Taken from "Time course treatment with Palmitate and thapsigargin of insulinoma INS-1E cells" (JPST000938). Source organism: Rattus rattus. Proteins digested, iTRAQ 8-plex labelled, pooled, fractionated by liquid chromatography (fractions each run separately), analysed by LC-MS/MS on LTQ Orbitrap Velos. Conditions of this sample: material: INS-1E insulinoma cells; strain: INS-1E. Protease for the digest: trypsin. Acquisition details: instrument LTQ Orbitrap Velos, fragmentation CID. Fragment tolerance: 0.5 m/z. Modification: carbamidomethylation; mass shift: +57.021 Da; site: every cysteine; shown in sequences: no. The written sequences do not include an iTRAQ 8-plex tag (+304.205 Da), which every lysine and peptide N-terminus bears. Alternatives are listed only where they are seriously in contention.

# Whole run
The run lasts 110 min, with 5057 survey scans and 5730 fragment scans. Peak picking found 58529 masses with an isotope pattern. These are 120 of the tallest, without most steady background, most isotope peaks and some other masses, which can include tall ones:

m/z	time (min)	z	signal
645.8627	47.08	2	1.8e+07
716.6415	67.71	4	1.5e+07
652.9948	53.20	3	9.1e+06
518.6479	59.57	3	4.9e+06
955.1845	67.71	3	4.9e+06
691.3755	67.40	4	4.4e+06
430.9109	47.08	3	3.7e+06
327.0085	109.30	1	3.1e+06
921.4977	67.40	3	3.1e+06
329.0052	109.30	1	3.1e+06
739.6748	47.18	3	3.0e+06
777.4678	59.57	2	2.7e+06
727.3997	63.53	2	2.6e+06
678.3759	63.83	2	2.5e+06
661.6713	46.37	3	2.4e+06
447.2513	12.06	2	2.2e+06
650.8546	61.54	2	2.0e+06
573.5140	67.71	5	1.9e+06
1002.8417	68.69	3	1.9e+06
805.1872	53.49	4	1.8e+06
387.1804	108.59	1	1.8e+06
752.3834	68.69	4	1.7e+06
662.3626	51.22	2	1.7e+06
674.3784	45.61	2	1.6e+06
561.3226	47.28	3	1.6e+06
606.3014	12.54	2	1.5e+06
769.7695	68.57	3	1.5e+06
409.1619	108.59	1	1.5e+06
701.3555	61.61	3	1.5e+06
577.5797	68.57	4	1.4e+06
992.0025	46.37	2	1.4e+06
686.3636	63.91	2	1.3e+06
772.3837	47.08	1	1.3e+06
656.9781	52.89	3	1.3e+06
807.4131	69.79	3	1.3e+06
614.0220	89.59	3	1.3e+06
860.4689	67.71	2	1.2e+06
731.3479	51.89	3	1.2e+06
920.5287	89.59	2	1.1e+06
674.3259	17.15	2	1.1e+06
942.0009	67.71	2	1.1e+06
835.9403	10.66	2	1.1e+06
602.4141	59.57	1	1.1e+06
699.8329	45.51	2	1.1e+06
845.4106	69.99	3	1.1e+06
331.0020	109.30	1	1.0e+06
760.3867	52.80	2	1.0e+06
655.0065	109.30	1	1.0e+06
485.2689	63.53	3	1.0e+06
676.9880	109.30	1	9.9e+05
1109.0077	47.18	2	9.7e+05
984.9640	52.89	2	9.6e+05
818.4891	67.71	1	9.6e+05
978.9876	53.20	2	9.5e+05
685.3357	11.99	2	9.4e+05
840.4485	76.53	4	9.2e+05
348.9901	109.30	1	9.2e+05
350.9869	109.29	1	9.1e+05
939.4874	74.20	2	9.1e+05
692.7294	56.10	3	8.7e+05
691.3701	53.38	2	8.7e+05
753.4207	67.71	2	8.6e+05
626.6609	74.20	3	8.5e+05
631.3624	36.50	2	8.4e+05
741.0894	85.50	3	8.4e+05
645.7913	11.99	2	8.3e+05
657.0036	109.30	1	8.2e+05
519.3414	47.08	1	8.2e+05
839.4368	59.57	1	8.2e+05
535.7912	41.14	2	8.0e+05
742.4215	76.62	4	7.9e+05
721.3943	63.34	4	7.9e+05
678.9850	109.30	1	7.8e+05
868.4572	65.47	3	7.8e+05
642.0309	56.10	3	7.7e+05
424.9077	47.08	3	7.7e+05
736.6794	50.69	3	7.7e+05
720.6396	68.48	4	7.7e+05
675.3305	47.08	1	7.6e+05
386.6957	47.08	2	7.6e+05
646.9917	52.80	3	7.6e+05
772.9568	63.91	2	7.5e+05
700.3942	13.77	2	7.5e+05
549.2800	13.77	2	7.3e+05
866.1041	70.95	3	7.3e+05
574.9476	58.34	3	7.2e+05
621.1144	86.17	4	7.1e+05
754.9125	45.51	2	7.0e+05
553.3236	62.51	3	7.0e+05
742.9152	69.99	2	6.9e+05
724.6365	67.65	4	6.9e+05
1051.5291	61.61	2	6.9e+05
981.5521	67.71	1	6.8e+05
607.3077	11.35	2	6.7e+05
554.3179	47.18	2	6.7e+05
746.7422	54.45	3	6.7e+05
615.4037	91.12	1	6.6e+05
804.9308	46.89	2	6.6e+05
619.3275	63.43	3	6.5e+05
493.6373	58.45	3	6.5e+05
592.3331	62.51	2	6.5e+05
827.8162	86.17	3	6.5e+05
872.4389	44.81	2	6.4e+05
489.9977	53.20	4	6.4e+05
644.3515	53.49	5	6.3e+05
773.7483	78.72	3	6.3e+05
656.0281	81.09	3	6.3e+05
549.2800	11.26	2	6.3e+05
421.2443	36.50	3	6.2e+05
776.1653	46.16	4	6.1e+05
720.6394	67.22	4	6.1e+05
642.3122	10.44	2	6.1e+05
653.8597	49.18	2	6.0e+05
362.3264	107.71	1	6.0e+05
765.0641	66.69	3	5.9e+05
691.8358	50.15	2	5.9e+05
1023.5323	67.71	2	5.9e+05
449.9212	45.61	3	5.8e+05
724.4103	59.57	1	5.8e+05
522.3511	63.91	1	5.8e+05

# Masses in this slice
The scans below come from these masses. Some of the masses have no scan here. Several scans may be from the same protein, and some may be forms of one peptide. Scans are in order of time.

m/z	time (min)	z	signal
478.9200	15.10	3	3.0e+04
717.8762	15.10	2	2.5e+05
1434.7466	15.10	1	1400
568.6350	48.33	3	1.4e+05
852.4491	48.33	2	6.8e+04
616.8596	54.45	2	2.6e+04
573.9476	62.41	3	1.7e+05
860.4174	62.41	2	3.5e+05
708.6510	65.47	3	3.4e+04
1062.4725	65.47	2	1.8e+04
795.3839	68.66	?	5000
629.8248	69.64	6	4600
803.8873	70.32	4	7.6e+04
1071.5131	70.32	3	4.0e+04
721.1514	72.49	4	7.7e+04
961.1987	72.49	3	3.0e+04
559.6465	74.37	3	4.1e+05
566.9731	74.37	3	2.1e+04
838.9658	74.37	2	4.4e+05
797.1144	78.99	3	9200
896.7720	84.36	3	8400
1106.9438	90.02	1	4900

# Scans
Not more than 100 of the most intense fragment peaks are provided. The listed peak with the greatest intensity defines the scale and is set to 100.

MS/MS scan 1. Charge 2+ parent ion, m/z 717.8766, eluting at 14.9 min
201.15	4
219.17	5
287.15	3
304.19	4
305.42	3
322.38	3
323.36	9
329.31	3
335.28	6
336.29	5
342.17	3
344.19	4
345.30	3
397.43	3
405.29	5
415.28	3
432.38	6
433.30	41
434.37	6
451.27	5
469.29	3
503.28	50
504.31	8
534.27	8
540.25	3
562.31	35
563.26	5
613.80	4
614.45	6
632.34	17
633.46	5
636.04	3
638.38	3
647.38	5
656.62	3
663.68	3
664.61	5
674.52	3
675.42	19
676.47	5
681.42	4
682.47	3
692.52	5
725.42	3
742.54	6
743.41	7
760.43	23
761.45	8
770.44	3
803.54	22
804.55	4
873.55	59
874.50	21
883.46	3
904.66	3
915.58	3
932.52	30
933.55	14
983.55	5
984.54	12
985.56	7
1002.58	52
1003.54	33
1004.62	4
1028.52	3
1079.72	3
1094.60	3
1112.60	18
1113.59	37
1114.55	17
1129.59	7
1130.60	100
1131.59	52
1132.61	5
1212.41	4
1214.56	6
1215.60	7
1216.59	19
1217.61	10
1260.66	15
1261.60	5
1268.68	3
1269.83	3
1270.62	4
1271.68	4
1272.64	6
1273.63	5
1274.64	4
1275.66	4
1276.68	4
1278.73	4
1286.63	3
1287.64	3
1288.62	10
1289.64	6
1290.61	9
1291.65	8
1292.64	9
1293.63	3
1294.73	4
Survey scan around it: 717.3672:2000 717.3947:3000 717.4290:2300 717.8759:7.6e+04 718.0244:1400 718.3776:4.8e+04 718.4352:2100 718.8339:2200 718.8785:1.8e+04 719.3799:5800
Top hit: QELQEAQER
Confidence: secure, 99%
Assignments: 287.15 = y_2-NH3; 304.19 = y_2; 405.29 = a_1; 415.28 = y_3-NH3; 432.38 = y_3; 433.30 = b_1; 434.37 = b_1 M+1; 503.28 = y_4; 504.31 = y_4 M+1; 534.27 = a_2; 562.31 = b_2; 563.26 = b_2 M+1; 632.34 = y_5; 633.46 = y_5 M+1; 647.38 = a_3; 675.42 = b_3; 676.47 = b_3 M+1; 743.41 = y_6-NH3; 760.43 = y_6; 761.45 = y_6 M+1; 803.54 = b_4; 804.55 = b_4 M+1; 873.55 = y_7; 874.50 = y_7 M+1; 915.58 = b_5-NH3; 932.52 = b_5; 933.55 = b_5 M+1; 984.54 = y_8-H2O; 1002.58 = y_8; 1113.59 = b_7-H2O; 1260.66 = b_8; 1261.60 = b_8 M+1

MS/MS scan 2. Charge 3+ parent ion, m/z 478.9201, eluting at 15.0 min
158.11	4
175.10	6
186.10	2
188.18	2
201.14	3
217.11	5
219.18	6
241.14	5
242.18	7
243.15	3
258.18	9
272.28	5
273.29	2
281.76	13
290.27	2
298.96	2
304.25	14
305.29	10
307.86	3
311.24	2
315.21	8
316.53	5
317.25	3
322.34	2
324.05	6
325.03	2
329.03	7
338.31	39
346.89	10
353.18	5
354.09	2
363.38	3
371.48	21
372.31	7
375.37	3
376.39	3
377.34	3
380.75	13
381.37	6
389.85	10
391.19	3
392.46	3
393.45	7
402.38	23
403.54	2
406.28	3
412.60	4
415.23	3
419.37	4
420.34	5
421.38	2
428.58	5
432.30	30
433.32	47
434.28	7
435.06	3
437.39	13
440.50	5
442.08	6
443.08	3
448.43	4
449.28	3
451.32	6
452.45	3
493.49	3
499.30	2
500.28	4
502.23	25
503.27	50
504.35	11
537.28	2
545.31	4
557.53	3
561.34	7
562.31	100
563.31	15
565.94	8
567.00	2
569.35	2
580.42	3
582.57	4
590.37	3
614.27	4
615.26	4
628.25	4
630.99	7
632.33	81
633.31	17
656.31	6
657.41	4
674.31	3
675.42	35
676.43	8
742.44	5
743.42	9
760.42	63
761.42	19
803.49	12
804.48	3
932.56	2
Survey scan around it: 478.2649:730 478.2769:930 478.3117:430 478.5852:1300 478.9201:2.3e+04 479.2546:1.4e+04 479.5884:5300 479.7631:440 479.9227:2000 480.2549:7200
The same neutral mass as scan 1, in a different charge state and at about the same time. Shared peaks include that scan's b_3, b_4, b_5, y_2, y_3, y_4, y_5 and y_6.
Top hit: QELQEAQER
Confidence: secure, 99%
Assignments: 175.10 = y_1; 281.76 = b_2^2; 304.25 = y_2; 338.31 = b_3^2; 380.75 = y_6^2; 402.38 = b_4^2; 432.30 = y_3; 433.32 = b_1; 434.28 = b_1 M+1; 437.39 = y_7^2; 502.23 = b_6^2 or y_8^2; 503.27 = y_4; 504.35 = y_4 M+1; 562.31 = b_2; 563.31 = b_2 M+1; 632.33 = y_5; 633.31 = y_5 M+1; 675.42 = b_3; 676.43 = b_3 M+1; 760.42 = y_6; 761.42 = y_6 M+1; 803.49 = b_4; 804.48 = b_4 M+1; 932.56 = b_5

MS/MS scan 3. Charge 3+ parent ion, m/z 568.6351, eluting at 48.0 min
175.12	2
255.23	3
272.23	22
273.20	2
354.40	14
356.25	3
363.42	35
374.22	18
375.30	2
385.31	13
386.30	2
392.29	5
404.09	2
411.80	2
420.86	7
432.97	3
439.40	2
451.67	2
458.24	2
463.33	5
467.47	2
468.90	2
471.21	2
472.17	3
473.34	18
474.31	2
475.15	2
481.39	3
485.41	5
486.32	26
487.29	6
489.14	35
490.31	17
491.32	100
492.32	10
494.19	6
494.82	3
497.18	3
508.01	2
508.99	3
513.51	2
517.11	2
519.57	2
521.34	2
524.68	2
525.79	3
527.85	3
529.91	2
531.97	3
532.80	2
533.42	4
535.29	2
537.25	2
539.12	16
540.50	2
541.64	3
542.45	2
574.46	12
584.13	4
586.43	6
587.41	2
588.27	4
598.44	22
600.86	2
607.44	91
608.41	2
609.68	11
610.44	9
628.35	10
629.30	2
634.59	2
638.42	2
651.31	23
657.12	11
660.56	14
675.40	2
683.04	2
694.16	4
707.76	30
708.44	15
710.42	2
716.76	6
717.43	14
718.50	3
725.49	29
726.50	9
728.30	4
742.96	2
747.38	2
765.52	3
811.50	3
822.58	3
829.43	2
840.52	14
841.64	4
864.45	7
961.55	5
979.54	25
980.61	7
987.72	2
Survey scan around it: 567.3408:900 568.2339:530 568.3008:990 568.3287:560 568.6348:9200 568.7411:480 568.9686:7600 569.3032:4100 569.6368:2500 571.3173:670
Top hit: SVPEM[Oxidation]DPAATIPR
Confidence: secure, 99%
Assignments: 175.12 = y_1; 255.23 = y_2-NH3; 272.23 = y_2; 354.40 = y_7-H2O^2; 363.42 = y_7^2; 385.31 = y_3; 386.30 = y_3 M+1; 392.29 = b_1; 420.86 = y_8^2; 463.33 = a_2; 473.34 = b_2-H2O; 474.31 = b_2-H2O M+1; 486.32 = y_4; 487.29 = y_4 M+1; 491.32 = b_2; 492.32 = b_2 M+1; 539.12 = b_7^2; 574.46 = b_8^2; 598.44 = y_11-H2O^2; 607.44 = y_11^2; 609.68 = b_9^2; 628.35 = y_6; 629.30 = y_6 M+1; 651.31 = b_10-H2O^2; 657.12 = y_12^2; 660.56 = b_10^2; 717.43 = b_4; 718.50 = b_4 M+1; 725.49 = y_7; 726.50 = y_7 M+1; 840.52 = y_8; 841.64 = y_8 M+1; 864.45 = b_5; 961.55 = b_6-H2O; 979.54 = b_6; 980.61 = b_6 M+1

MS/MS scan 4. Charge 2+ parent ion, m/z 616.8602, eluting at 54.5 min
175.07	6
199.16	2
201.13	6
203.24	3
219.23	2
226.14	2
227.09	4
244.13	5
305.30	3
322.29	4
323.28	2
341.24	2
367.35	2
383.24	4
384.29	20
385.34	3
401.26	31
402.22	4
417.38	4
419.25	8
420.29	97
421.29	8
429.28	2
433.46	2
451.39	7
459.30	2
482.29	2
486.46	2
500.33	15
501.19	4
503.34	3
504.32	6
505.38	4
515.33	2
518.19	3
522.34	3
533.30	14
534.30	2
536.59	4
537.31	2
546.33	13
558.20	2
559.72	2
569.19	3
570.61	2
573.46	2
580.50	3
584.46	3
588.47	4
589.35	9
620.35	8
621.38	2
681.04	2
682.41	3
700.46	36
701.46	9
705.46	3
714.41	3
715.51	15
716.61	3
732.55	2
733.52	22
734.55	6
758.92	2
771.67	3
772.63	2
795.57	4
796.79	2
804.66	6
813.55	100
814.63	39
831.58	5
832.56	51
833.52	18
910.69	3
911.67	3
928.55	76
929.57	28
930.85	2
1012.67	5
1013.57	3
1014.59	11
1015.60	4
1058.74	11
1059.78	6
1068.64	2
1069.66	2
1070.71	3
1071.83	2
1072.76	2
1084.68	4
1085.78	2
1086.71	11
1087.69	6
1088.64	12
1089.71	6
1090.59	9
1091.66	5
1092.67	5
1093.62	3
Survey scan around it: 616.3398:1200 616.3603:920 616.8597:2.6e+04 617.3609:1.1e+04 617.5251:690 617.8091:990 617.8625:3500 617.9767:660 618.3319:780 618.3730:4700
Top hit: DLSLVPER
Confidence: secure, 99%
Assignments: 175.07 = y_1; 383.24 = y_3-H2O; 384.29 = y_3-NH3; 385.34 = y_3-NH3 M+1; 401.26 = y_3; 402.22 = y_3 M+1; 420.29 = b_1; 421.29 = b_1 M+1; 482.29 = y_4-H2O; 500.33 = y_4; 501.19 = y_4 M+1; 515.33 = b_2-H2O; 533.30 = b_2; 534.30 = b_2 M+1; 620.35 = b_3; 621.38 = b_3 M+1; 682.41 = y_6-H2O; 700.46 = y_6; 701.46 = y_6 M+1; 705.46 = a_4; 715.51 = b_4-H2O; 716.61 = b_4-H2O M+1; 733.52 = b_4; 734.55 = b_4 M+1; 795.57 = y_7-H2O; 813.55 = y_7; 814.63 = y_7 M+1; 832.56 = b_5; 833.52 = b_5 M+1; 1058.74 = b_7; 1059.78 = b_7 M+1

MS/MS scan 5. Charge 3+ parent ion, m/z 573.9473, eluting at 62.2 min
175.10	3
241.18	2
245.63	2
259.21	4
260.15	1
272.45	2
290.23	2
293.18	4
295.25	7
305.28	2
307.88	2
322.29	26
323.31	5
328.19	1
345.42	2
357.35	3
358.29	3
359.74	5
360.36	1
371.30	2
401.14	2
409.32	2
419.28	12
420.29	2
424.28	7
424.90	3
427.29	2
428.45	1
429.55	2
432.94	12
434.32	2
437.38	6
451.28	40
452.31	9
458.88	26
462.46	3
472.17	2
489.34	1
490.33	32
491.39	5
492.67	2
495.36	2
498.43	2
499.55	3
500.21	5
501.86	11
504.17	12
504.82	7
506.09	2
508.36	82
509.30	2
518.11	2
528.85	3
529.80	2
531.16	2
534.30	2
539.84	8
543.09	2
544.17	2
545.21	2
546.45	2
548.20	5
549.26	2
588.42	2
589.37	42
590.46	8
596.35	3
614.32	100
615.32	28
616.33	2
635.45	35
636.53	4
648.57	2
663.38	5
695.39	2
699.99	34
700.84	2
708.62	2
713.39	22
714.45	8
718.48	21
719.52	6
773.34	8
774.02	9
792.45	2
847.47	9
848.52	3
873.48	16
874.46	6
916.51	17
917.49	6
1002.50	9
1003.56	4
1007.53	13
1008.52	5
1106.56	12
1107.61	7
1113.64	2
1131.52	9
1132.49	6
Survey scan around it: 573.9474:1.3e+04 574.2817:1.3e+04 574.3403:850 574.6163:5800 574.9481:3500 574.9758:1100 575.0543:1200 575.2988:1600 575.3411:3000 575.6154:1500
Top hit: NAVEECVYEFR
Confidence: secure, 99%
Assignments: 175.10 = y_1; 322.29 = y_2; 357.35 = y_5^2; 419.28 = b_1; 420.29 = b_1 M+1; 424.28 = b_5^2; 437.38 = y_6^2; 451.28 = y_3; 452.31 = y_3 M+1; 490.33 = b_2; 491.39 = b_2 M+1; 501.86 = y_7^2; 504.17 = b_6^2; 589.37 = b_3; 590.46 = b_3 M+1; 596.35 = y_4-H2O; 614.32 = y_4; 615.32 = y_4 M+1; 635.45 = b_8^2; 699.99 = b_9^2; 713.39 = y_5; 714.45 = y_5 M+1; 718.48 = b_4; 719.52 = b_4 M+1; 773.34 = b_10^2; 847.47 = b_5; 848.52 = b_5 M+1; 873.48 = y_6; 874.46 = y_6 M+1; 1002.50 = y_7; 1003.56 = y_7 M+1; 1007.53 = b_6; 1008.52 = b_6 M+1; 1106.56 = b_7; 1107.61 = b_7 M+1; 1131.52 = y_8; 1132.49 = y_8 M+1

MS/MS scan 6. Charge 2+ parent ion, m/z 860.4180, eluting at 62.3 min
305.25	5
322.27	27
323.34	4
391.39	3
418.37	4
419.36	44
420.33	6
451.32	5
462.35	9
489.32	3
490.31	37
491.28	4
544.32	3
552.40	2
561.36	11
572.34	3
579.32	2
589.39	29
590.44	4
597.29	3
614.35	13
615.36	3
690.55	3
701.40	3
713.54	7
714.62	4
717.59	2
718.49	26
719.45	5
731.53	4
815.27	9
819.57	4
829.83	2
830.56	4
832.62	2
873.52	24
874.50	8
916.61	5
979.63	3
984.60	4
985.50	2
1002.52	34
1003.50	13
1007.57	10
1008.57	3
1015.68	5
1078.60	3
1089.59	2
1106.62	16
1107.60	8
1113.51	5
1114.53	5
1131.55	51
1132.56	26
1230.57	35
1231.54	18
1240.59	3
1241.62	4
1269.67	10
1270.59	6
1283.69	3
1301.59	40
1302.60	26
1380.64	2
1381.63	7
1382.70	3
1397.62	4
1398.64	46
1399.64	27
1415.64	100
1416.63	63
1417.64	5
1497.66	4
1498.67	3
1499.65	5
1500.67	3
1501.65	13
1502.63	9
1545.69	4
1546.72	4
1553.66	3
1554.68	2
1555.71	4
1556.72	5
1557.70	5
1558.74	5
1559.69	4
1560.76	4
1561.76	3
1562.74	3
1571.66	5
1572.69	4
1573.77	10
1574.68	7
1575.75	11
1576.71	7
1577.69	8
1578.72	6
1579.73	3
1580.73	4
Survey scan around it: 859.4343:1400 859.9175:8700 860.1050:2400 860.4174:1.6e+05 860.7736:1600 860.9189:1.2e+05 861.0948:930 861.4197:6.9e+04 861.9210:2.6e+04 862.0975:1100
Same neutral mass as scan 5, in a different charge state and at about the same time. Recurring here: that scan's b_7, y_2, y_3, y_4, y_5, y_6, y_7 and y_8.
Top hit: NAVEECVYEFR
Confidence: secure, 99%
Assignments: 305.25 = y_2-NH3; 322.27 = y_2; 391.39 = a_1; 419.36 = b_1; 420.33 = b_1 M+1; 451.32 = y_3; 462.35 = a_2; 490.31 = b_2; 491.28 = b_2 M+1; 561.36 = a_3; 572.34 = b_3-NH3; 589.39 = b_3; 590.44 = b_3 M+1; 597.29 = y_4-NH3; 614.35 = y_4; 615.36 = y_4 M+1; 690.55 = a_4; 701.40 = b_4-NH3; 713.54 = y_5; 714.62 = y_5 M+1; 718.49 = b_4; 719.45 = b_4 M+1; 830.56 = b_5-NH3; 873.52 = y_6; 874.50 = y_6 M+1; 1002.52 = y_7; 1003.50 = y_7 M+1; 1007.57 = b_6; 1008.57 = b_6 M+1; 1078.60 = a_7; 1089.59 = b_7-NH3; 1106.62 = b_7; 1107.60 = b_7 M+1; 1113.51 = y_8-H2O; 1131.55 = y_8; 1132.56 = y_8 M+1; 1230.57 = y_9; 1231.54 = y_9 M+1; 1269.67 = b_8; 1270.59 = b_8 M+1; 1283.69 = y_10-H2O; 1301.59 = y_10; 1302.60 = y_10 M+1; 1380.64 = b_9-H2O; 1381.63 = b_9-NH3; 1382.70 = b_9-NH3 M+1; 1398.64 = b_9; 1399.64 = b_9 M+1; 1545.69 = b_10; 1546.72 = b_10 M+1

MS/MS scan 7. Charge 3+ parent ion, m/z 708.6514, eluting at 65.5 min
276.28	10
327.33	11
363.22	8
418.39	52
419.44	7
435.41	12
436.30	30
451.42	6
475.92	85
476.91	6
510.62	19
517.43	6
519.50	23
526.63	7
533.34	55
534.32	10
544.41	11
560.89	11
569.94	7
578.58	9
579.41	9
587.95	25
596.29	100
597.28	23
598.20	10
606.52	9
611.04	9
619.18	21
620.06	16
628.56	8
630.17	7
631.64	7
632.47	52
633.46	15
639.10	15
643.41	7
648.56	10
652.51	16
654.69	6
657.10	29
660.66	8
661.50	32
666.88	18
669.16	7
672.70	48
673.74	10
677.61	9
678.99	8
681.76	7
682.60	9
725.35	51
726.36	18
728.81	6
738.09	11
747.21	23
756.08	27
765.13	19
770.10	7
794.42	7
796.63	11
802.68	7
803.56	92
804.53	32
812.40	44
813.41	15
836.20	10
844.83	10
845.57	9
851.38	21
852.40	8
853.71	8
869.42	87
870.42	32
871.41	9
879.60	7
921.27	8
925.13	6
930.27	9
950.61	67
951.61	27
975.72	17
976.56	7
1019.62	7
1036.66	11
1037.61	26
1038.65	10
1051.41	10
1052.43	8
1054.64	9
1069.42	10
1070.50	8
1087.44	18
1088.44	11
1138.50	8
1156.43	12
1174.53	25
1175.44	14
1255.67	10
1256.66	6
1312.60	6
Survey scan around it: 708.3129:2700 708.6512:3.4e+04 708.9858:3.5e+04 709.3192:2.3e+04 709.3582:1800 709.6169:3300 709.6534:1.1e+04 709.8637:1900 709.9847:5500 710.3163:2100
Top hit: LDVGNFSW[Dioxidation]GSECCTR
Confidence: probable, 90%
Assignments: 276.28 = y_2; 363.22 = y_5^2; 418.39 = b_1; 419.44 = b_1 M+1; 435.41 = y_7^2; 436.30 = y_3; 475.92 = b_6^2; 519.50 = b_7^2; 533.34 = b_2; 534.32 = b_2 M+1; 544.41 = y_8^2; 587.95 = y_9^2; 596.29 = y_4; 597.28 = y_4 M+1; 628.56 = b_8^2; 632.47 = b_3; 633.46 = b_3 M+1; 657.10 = b_9^2; 661.50 = y_10^2; 725.35 = y_5; 726.36 = y_5 M+1; 756.08 = b_11-H2O^2; 765.13 = b_11^2; 794.42 = y_6-H2O; 796.63 = y_13^2; 803.56 = b_5; 804.53 = b_5 M+1; 812.40 = y_6; 813.41 = y_6 M+1; 869.42 = y_7; 870.42 = y_7 M+1; 925.13 = b_13^2; 950.61 = b_6; 951.61 = b_6 M+1; 975.72 = b_14^2; 1019.62 = b_7-H2O; 1037.61 = b_7; 1038.65 = b_7 M+1; 1087.44 = y_8; 1088.44 = y_8 M+1; 1174.53 = y_9; 1175.44 = y_9 M+1; 1255.67 = b_8; 1256.66 = b_8 M+1; 1312.60 = b_9

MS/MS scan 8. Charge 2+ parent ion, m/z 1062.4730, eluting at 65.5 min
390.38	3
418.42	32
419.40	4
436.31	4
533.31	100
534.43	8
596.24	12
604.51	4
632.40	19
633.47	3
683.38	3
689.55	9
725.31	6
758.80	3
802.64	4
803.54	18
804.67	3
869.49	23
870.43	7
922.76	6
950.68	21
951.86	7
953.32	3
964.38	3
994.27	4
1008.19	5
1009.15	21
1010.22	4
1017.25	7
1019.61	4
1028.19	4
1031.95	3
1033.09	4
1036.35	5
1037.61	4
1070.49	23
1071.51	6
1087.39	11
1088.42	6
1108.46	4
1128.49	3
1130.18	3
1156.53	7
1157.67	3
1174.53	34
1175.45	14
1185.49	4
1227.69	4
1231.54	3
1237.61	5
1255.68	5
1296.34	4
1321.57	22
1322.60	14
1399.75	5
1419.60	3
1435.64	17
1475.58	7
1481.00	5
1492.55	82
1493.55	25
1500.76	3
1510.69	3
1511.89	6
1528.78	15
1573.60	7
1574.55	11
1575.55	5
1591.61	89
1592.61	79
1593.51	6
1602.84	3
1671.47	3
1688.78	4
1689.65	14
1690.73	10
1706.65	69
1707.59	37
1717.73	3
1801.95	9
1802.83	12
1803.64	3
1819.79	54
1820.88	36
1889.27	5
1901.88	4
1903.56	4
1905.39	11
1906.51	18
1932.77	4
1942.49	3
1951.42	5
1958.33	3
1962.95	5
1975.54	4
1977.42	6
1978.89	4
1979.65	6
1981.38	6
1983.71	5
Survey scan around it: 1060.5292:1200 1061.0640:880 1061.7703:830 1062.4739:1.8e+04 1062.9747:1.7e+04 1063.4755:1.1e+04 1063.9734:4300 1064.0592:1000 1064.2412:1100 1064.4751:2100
The same neutral mass as scan 7, at another charge and at about the same time. Recurring here: scan 7's b_7, b_8, y_3, y_4, y_5, y_7, y_8 and y_9.
Top hit: LDVGNFSW[Dioxidation]GSECCTR
Confidence: probable, 90%
Assignments: 390.38 = a_1; 418.42 = b_1; 419.40 = b_1 M+1; 436.31 = y_3; 533.31 = b_2; 534.43 = b_2 M+1; 596.24 = y_4; 604.51 = a_3; 632.40 = b_3; 633.47 = b_3 M+1; 689.55 = b_4; 725.31 = y_5; 803.54 = b_5; 804.67 = b_5 M+1; 869.49 = y_7; 870.43 = y_7 M+1; 950.68 = b_6; 951.86 = b_6 M+1; 1019.61 = b_7-H2O; 1037.61 = b_7; 1070.49 = y_8-NH3; 1071.51 = y_8-NH3 M+1; 1087.39 = y_8; 1088.42 = y_8 M+1; 1156.53 = y_9-H2O; 1157.67 = y_9-H2O M+1; 1174.53 = y_9; 1175.45 = y_9 M+1; 1227.69 = a_8; 1237.61 = b_8-H2O; 1255.68 = b_8; 1321.57 = y_10; 1322.60 = y_10 M+1; 1399.75 = b_10; 1435.64 = y_11; 1475.58 = y_12-NH3; 1492.55 = y_12; 1493.55 = y_12 M+1; 1500.76 = a_11; 1510.69 = b_11-H2O; 1511.89 = b_11-NH3; 1528.78 = b_11; 1573.60 = y_13-H2O; 1574.55 = y_13-NH3; 1575.55 = y_13-NH3 M+1; 1591.61 = y_13; 1592.61 = y_13 M+1; 1689.65 = y_14-NH3; 1690.73 = y_14-NH3 M+1; 1706.65 = y_14; 1707.59 = y_14 M+1; 1932.77 = b_14-NH3

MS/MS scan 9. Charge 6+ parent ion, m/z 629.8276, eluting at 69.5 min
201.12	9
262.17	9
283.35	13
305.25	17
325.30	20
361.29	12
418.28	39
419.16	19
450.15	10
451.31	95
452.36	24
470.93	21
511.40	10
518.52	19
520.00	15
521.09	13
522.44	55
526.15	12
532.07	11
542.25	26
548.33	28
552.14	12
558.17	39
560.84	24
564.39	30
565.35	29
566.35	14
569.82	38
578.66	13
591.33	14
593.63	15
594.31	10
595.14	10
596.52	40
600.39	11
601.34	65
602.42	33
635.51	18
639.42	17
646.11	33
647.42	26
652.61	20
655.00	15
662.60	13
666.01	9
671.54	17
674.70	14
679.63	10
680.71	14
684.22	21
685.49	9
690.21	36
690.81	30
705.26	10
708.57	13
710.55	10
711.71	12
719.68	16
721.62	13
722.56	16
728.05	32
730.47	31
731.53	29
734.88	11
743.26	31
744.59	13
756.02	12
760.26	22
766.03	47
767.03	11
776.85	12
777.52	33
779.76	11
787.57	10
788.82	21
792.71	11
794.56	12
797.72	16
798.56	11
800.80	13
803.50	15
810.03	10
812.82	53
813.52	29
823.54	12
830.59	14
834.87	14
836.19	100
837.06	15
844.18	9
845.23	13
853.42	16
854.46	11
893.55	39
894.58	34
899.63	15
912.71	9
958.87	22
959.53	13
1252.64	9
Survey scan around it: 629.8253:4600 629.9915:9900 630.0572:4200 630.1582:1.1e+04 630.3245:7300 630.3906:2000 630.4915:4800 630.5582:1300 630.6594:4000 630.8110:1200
Top hit: LM[Oxidation]SSNSTDLPLNIECFM[Oxidation]NDKDVSAK
Confidence: probable, 90%
Assignments: 418.28 = b_1; 451.31 = y_1; 452.36 = y_1 M+1; 522.44 = y_2; 591.33 = y_3-H2O; 690.21 = y_12^3; 708.57 = y_4; 728.05 = y_13^3; 743.26 = y_8^2; 766.03 = y_14^3; 823.54 = y_5; 853.42 = b_5; 854.46 = b_5 M+1

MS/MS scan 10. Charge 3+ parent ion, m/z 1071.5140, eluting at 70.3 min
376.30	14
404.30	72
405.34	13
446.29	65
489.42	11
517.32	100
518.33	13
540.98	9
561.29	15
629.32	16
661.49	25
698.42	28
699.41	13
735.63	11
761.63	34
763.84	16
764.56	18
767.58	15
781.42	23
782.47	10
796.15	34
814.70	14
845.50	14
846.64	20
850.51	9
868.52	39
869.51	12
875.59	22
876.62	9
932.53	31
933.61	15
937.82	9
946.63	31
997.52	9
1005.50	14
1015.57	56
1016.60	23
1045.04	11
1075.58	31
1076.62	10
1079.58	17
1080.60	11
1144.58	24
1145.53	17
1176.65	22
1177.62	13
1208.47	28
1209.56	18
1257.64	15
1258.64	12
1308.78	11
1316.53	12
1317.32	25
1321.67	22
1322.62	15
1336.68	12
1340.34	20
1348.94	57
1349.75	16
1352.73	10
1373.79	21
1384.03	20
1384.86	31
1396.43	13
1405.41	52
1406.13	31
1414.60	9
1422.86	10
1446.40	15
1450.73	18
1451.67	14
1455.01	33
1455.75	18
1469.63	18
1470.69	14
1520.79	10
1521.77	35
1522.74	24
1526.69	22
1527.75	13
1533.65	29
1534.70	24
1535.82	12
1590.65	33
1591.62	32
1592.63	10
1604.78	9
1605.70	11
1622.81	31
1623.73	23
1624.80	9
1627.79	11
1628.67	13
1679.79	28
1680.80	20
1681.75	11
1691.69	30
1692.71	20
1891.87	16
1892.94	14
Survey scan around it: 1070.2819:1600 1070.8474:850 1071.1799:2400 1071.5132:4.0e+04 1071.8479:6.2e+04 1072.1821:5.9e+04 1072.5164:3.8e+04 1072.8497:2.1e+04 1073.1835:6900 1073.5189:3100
Top hit: VLPFNAETCNATGPDLEFSM[Oxidation]HDGTIR
Confidence: secure, 99%
Assignments: 376.30 = a_1; 404.30 = b_1; 405.34 = b_1 M+1; 446.29 = y_4; 489.42 = a_2; 517.32 = b_2; 518.33 = b_2 M+1; 561.29 = y_5; 661.49 = y_11^2; 698.42 = y_6; 699.41 = y_6 M+1; 761.63 = b_4 or b_11^2; 767.58 = y_13^2; 796.15 = y_14^2; 845.50 = y_7; 846.64 = y_15^2; 875.59 = b_5; 876.62 = b_5 M+1; 932.53 = y_8; 933.61 = y_8 M+1; 946.63 = b_15^2 or b_6; 1075.58 = b_7; 1076.62 = b_7 M+1; 1079.58 = y_9; 1080.60 = y_9 M+1; 1176.65 = b_8; 1177.62 = b_8 M+1; 1208.47 = y_10; 1209.56 = y_10 M+1; 1321.67 = y_11; 1322.62 = y_11 M+1; 1336.68 = b_9; 1348.94 = y_24^2; 1405.41 = y_25^2; 1450.73 = b_10; 1451.67 = b_10 M+1; 1521.77 = b_11; 1522.74 = b_11 M+1; 1533.65 = y_13; 1534.70 = y_13 M+1; 1590.65 = y_14; 1591.62 = y_14 M+1; 1604.78 = b_12-H2O; 1622.81 = b_12; 1623.73 = b_12 M+1; 1679.79 = b_13; 1680.80 = b_13 M+1; 1691.69 = y_15; 1692.71 = y_15 M+1; 1891.87 = b_15; 1892.94 = b_15 M+1

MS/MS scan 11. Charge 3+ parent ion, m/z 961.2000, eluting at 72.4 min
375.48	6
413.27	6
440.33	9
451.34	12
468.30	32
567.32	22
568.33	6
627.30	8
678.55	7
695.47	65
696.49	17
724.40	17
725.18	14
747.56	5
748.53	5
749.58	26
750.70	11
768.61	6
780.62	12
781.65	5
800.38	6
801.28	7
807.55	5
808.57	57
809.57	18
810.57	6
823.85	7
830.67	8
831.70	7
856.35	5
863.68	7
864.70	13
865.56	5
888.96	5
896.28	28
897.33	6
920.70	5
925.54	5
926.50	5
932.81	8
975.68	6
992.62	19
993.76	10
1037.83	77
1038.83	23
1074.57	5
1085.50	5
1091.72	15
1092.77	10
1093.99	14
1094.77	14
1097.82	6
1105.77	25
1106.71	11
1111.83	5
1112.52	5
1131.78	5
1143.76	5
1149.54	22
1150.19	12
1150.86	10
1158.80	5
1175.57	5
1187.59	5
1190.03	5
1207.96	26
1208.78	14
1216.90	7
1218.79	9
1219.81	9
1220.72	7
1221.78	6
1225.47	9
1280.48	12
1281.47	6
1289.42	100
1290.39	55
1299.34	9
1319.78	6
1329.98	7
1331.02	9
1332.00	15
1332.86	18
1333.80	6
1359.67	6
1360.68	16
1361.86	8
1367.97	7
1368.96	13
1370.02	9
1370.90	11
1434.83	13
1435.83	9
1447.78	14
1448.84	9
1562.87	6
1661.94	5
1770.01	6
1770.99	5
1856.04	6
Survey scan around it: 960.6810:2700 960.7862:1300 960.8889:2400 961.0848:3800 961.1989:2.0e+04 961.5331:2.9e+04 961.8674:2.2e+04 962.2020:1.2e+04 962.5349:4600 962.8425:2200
Top hit: YVQLPADEVDTQLLQDAARK
Confidence: secure, 99%
Assignments: 375.48 = y_4^2; 440.33 = a_1; 451.34 = y_1; 468.30 = b_1; 567.32 = b_2; 568.33 = b_2 M+1; 678.55 = y_3; 695.47 = b_3; 696.49 = b_3 M+1; 724.40 = y_10^2; 749.58 = y_4; 750.70 = y_4 M+1; 768.61 = b_11^2; 808.57 = b_4; 809.57 = b_4 M+1; 864.70 = y_5; 865.56 = y_5 M+1; 888.96 = b_13^2; 896.28 = y_13^2; 975.68 = y_6-NH3; 992.62 = y_6; 993.76 = y_6 M+1; 1037.83 = y_16^2; 1074.57 = b_7-NH3; 1091.72 = b_7; 1092.77 = b_7 M+1; 1105.77 = y_7; 1106.71 = y_7 M+1; 1207.96 = y_19^2; 1218.79 = y_8; 1220.72 = b_8; 1221.78 = b_8 M+1; 1319.78 = b_9; 1434.83 = b_10; 1435.83 = b_10 M+1; 1447.78 = y_10; 1448.84 = y_10 M+1; 1562.87 = y_11; 1661.94 = y_12

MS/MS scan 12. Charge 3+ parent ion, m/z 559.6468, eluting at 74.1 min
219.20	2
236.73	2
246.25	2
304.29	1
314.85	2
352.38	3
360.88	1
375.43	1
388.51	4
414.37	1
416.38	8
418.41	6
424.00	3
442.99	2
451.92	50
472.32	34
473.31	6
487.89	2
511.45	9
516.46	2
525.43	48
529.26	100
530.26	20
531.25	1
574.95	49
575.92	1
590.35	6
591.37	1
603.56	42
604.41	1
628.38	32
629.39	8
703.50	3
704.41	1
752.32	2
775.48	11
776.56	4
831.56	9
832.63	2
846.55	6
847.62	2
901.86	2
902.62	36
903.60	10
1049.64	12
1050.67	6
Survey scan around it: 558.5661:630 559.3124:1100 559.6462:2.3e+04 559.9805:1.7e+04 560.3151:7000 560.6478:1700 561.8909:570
Top hit: IGDLQAFVGPEAR
Confidence: secure, 99%
Assignments: 236.73 = y_4^2; 246.25 = y_2; 314.85 = y_6^2; 388.51 = y_7^2; 416.38 = b_5^2; 418.41 = b_1; 424.00 = y_8^2; 451.92 = b_6^2; 472.32 = y_4; 473.31 = y_4 M+1; 487.89 = y_9^2; 511.45 = y_5-H2O; 525.43 = b_7^2; 529.26 = y_5; 530.26 = y_5 M+1; 574.95 = b_8^2; 590.35 = b_3; 591.37 = b_3 M+1; 603.56 = b_9^2; 628.38 = y_6; 629.39 = y_6 M+1; 703.50 = b_4; 704.41 = b_4 M+1; 775.48 = y_7; 776.56 = y_7 M+1; 831.56 = b_5; 832.63 = b_5 M+1; 846.55 = y_8; 847.62 = y_8 M+1; 902.62 = b_6; 903.60 = b_6 M+1; 1049.64 = b_7; 1050.67 = b_7 M+1

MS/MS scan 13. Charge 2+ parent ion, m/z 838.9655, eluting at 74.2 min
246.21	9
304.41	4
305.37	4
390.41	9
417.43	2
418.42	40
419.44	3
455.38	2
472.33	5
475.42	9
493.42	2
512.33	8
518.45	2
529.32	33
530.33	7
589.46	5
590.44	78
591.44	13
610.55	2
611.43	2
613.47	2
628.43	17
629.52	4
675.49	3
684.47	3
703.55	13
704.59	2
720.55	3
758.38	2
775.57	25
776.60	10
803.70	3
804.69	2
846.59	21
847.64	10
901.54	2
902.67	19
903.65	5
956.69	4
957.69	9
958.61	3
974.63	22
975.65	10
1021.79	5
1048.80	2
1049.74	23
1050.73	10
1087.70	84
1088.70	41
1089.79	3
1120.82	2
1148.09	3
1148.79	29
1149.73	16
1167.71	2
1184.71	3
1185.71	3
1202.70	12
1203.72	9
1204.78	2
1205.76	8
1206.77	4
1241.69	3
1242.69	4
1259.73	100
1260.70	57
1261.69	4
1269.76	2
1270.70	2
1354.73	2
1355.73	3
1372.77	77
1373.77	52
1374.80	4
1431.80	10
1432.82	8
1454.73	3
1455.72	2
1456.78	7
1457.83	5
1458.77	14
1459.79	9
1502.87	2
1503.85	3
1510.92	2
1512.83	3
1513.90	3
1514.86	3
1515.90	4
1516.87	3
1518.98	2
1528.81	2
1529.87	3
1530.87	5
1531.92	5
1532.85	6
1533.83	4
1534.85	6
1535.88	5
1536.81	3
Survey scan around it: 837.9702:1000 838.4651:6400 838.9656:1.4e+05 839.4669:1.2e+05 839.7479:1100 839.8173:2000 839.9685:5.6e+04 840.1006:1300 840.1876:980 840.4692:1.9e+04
The same neutral mass as scan 12, in a different charge state and at about the same time. Recurring here: that scan's b_6, b_7, y_2, y_4, y_5, y_6, y_7 and y_8.
Top hit: IGDLQAFVGPEAR
Confidence: secure, 99%
Assignments: 246.21 = y_2; 390.41 = a_1; 418.42 = b_1; 419.44 = b_1 M+1; 455.38 = y_4-NH3; 472.33 = y_4; 475.42 = b_2; 512.33 = y_5-NH3; 529.32 = y_5; 530.33 = y_5 M+1; 590.44 = b_3; 591.44 = b_3 M+1; 611.43 = y_6-NH3; 628.43 = y_6; 629.52 = y_6 M+1; 675.49 = a_4; 703.55 = b_4; 704.59 = b_4 M+1; 775.57 = y_7; 776.60 = y_7 M+1; 803.70 = a_5; 846.59 = y_8; 847.64 = y_8 M+1; 902.67 = b_6; 903.65 = b_6 M+1; 956.69 = y_9-H2O; 957.69 = y_9-NH3; 958.61 = y_9-NH3 M+1; 974.63 = y_9; 975.65 = y_9 M+1; 1021.79 = a_7; 1049.74 = b_7; 1050.73 = b_7 M+1; 1087.70 = y_10; 1088.70 = y_10 M+1; 1148.79 = b_8; 1149.73 = b_8 M+1; 1184.71 = y_11-H2O; 1185.71 = y_11-NH3; 1202.70 = y_11; 1203.72 = y_11 M+1; 1205.76 = b_9; 1206.77 = b_9 M+1; 1241.69 = y_12-H2O; 1242.69 = y_12-NH3; 1259.73 = y_12; 1260.70 = y_12 M+1; 1431.80 = b_11; 1432.82 = b_11 M+1; 1502.87 = b_12

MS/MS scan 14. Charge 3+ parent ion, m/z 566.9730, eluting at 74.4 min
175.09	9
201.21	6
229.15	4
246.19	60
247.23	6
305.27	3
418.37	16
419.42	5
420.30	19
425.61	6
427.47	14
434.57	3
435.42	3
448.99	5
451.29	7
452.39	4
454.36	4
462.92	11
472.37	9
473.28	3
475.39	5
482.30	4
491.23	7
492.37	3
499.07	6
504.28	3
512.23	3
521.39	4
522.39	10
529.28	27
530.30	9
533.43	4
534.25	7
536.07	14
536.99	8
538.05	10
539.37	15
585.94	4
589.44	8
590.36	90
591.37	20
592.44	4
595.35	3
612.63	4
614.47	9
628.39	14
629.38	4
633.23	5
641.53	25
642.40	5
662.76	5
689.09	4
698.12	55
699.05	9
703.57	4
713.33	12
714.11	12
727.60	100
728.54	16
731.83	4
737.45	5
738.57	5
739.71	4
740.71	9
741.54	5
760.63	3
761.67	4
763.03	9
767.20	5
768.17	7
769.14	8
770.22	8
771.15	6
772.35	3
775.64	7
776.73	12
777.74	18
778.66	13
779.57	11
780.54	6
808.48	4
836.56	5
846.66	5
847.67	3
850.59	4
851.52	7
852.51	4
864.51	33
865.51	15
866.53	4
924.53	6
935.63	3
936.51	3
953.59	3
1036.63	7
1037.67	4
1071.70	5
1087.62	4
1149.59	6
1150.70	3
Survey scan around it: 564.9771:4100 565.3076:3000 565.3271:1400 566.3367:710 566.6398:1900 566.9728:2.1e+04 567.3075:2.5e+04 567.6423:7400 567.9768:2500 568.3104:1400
Top hit: no confident match

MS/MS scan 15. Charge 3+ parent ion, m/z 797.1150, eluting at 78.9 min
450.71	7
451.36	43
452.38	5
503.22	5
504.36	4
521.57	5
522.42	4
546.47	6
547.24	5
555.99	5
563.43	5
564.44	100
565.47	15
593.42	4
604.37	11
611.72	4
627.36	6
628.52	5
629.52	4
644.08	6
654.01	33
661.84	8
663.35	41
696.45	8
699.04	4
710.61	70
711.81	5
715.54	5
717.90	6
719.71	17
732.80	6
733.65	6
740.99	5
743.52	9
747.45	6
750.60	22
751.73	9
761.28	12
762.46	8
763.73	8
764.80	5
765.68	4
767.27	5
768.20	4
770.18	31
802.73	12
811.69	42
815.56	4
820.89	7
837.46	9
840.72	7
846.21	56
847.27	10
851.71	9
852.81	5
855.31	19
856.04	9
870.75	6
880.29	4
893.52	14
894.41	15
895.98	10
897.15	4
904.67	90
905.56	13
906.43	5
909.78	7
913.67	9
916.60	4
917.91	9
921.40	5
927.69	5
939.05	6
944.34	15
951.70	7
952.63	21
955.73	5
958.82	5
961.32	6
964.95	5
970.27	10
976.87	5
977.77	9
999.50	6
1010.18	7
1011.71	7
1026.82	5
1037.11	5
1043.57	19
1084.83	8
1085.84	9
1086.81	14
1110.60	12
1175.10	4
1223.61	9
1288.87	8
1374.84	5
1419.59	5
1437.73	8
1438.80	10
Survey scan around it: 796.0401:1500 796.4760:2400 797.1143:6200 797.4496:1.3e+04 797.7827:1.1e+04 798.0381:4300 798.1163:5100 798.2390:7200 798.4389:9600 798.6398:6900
Top hit: LEEAM[Oxidation]SELTITTSVLK
Confidence: secure, 99%
Assignments: 451.36 = y_1; 452.38 = y_1 M+1; 546.47 = y_2-H2O; 564.44 = y_2; 565.47 = y_2 M+1; 654.01 = b_9-H2O^2; 710.61 = b_10-H2O^2; 719.71 = b_10^2; 747.45 = b_4; 750.60 = y_4; 751.73 = y_4 M+1; 770.18 = b_11^2; 811.69 = b_12-H2O^2; 851.71 = y_5; 852.81 = y_5 M+1; 894.41 = b_5; 904.67 = b_14-H2O^2; 913.67 = b_14^2; 952.63 = y_6; 970.27 = b_15^2; 977.77 = y_15-H2O^2; 1110.60 = b_7; 1223.61 = b_8; 1437.73 = b_10

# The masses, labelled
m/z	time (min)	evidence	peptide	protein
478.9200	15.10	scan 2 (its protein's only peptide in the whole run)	QELQEAQER	Golga2 (rests on one peptide)
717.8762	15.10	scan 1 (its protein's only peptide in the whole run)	QELQEAQER	Golga2 (rests on one peptide)
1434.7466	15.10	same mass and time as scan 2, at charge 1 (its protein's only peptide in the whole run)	QELQEAQER	Golga2 (rests on one peptide)
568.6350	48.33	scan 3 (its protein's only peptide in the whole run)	SVPEM[Oxidation]DPAATIPR	Tom1l2 (rests on one peptide)
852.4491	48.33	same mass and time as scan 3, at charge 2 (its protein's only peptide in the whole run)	SVPEM[Oxidation]DPAATIPR	Tom1l2 (rests on one peptide)
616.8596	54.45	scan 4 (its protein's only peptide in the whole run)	DLSLVPER	Tbcc (rests on one peptide)
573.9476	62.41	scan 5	NAVEECVYEFR	Hsph1
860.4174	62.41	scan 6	NAVEECVYEFR	Hsph1
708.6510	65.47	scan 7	LDVGNFSW[Dioxidation]GSECCTR	Rps8
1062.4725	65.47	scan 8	LDVGNFSW[Dioxidation]GSECCTR	Rps8
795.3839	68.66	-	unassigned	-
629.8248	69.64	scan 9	LM[Oxidation]SSNSTDLPLNIECFM[Oxidation]NDKDVSAK	Hsph1
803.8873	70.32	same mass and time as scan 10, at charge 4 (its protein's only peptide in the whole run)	VLPFNAETCNATGPDLEFSM[Oxidation]HDGTIR	Wdr47 (rests on one peptide)
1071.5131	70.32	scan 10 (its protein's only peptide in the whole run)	VLPFNAETCNATGPDLEFSM[Oxidation]HDGTIR	Wdr47 (rests on one peptide)
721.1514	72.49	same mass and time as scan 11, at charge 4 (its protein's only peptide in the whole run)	YVQLPADEVDTQLLQDAARK	Lsm2 (rests on one peptide)
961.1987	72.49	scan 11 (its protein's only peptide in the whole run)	YVQLPADEVDTQLLQDAARK	Lsm2 (rests on one peptide)
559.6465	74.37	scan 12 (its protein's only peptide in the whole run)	IGDLQAFVGPEAR	Slc3a2 (rests on one peptide)
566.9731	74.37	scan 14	unassigned	-
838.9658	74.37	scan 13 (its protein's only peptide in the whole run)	IGDLQAFVGPEAR	Slc3a2 (rests on one peptide)
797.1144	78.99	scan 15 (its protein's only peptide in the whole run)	LEEAM[Oxidation]SELTITTSVLK	Ttc7a (rests on one peptide)
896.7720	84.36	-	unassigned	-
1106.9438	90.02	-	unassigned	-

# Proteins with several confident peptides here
- Scans 5, 6 and 9: 2 peptides of Heat shock protein 105 kDa (Hsph1, Q66HA8, Rattus norvegicus). These scans cover residues 276-300 and 637-647 of its 858 residues.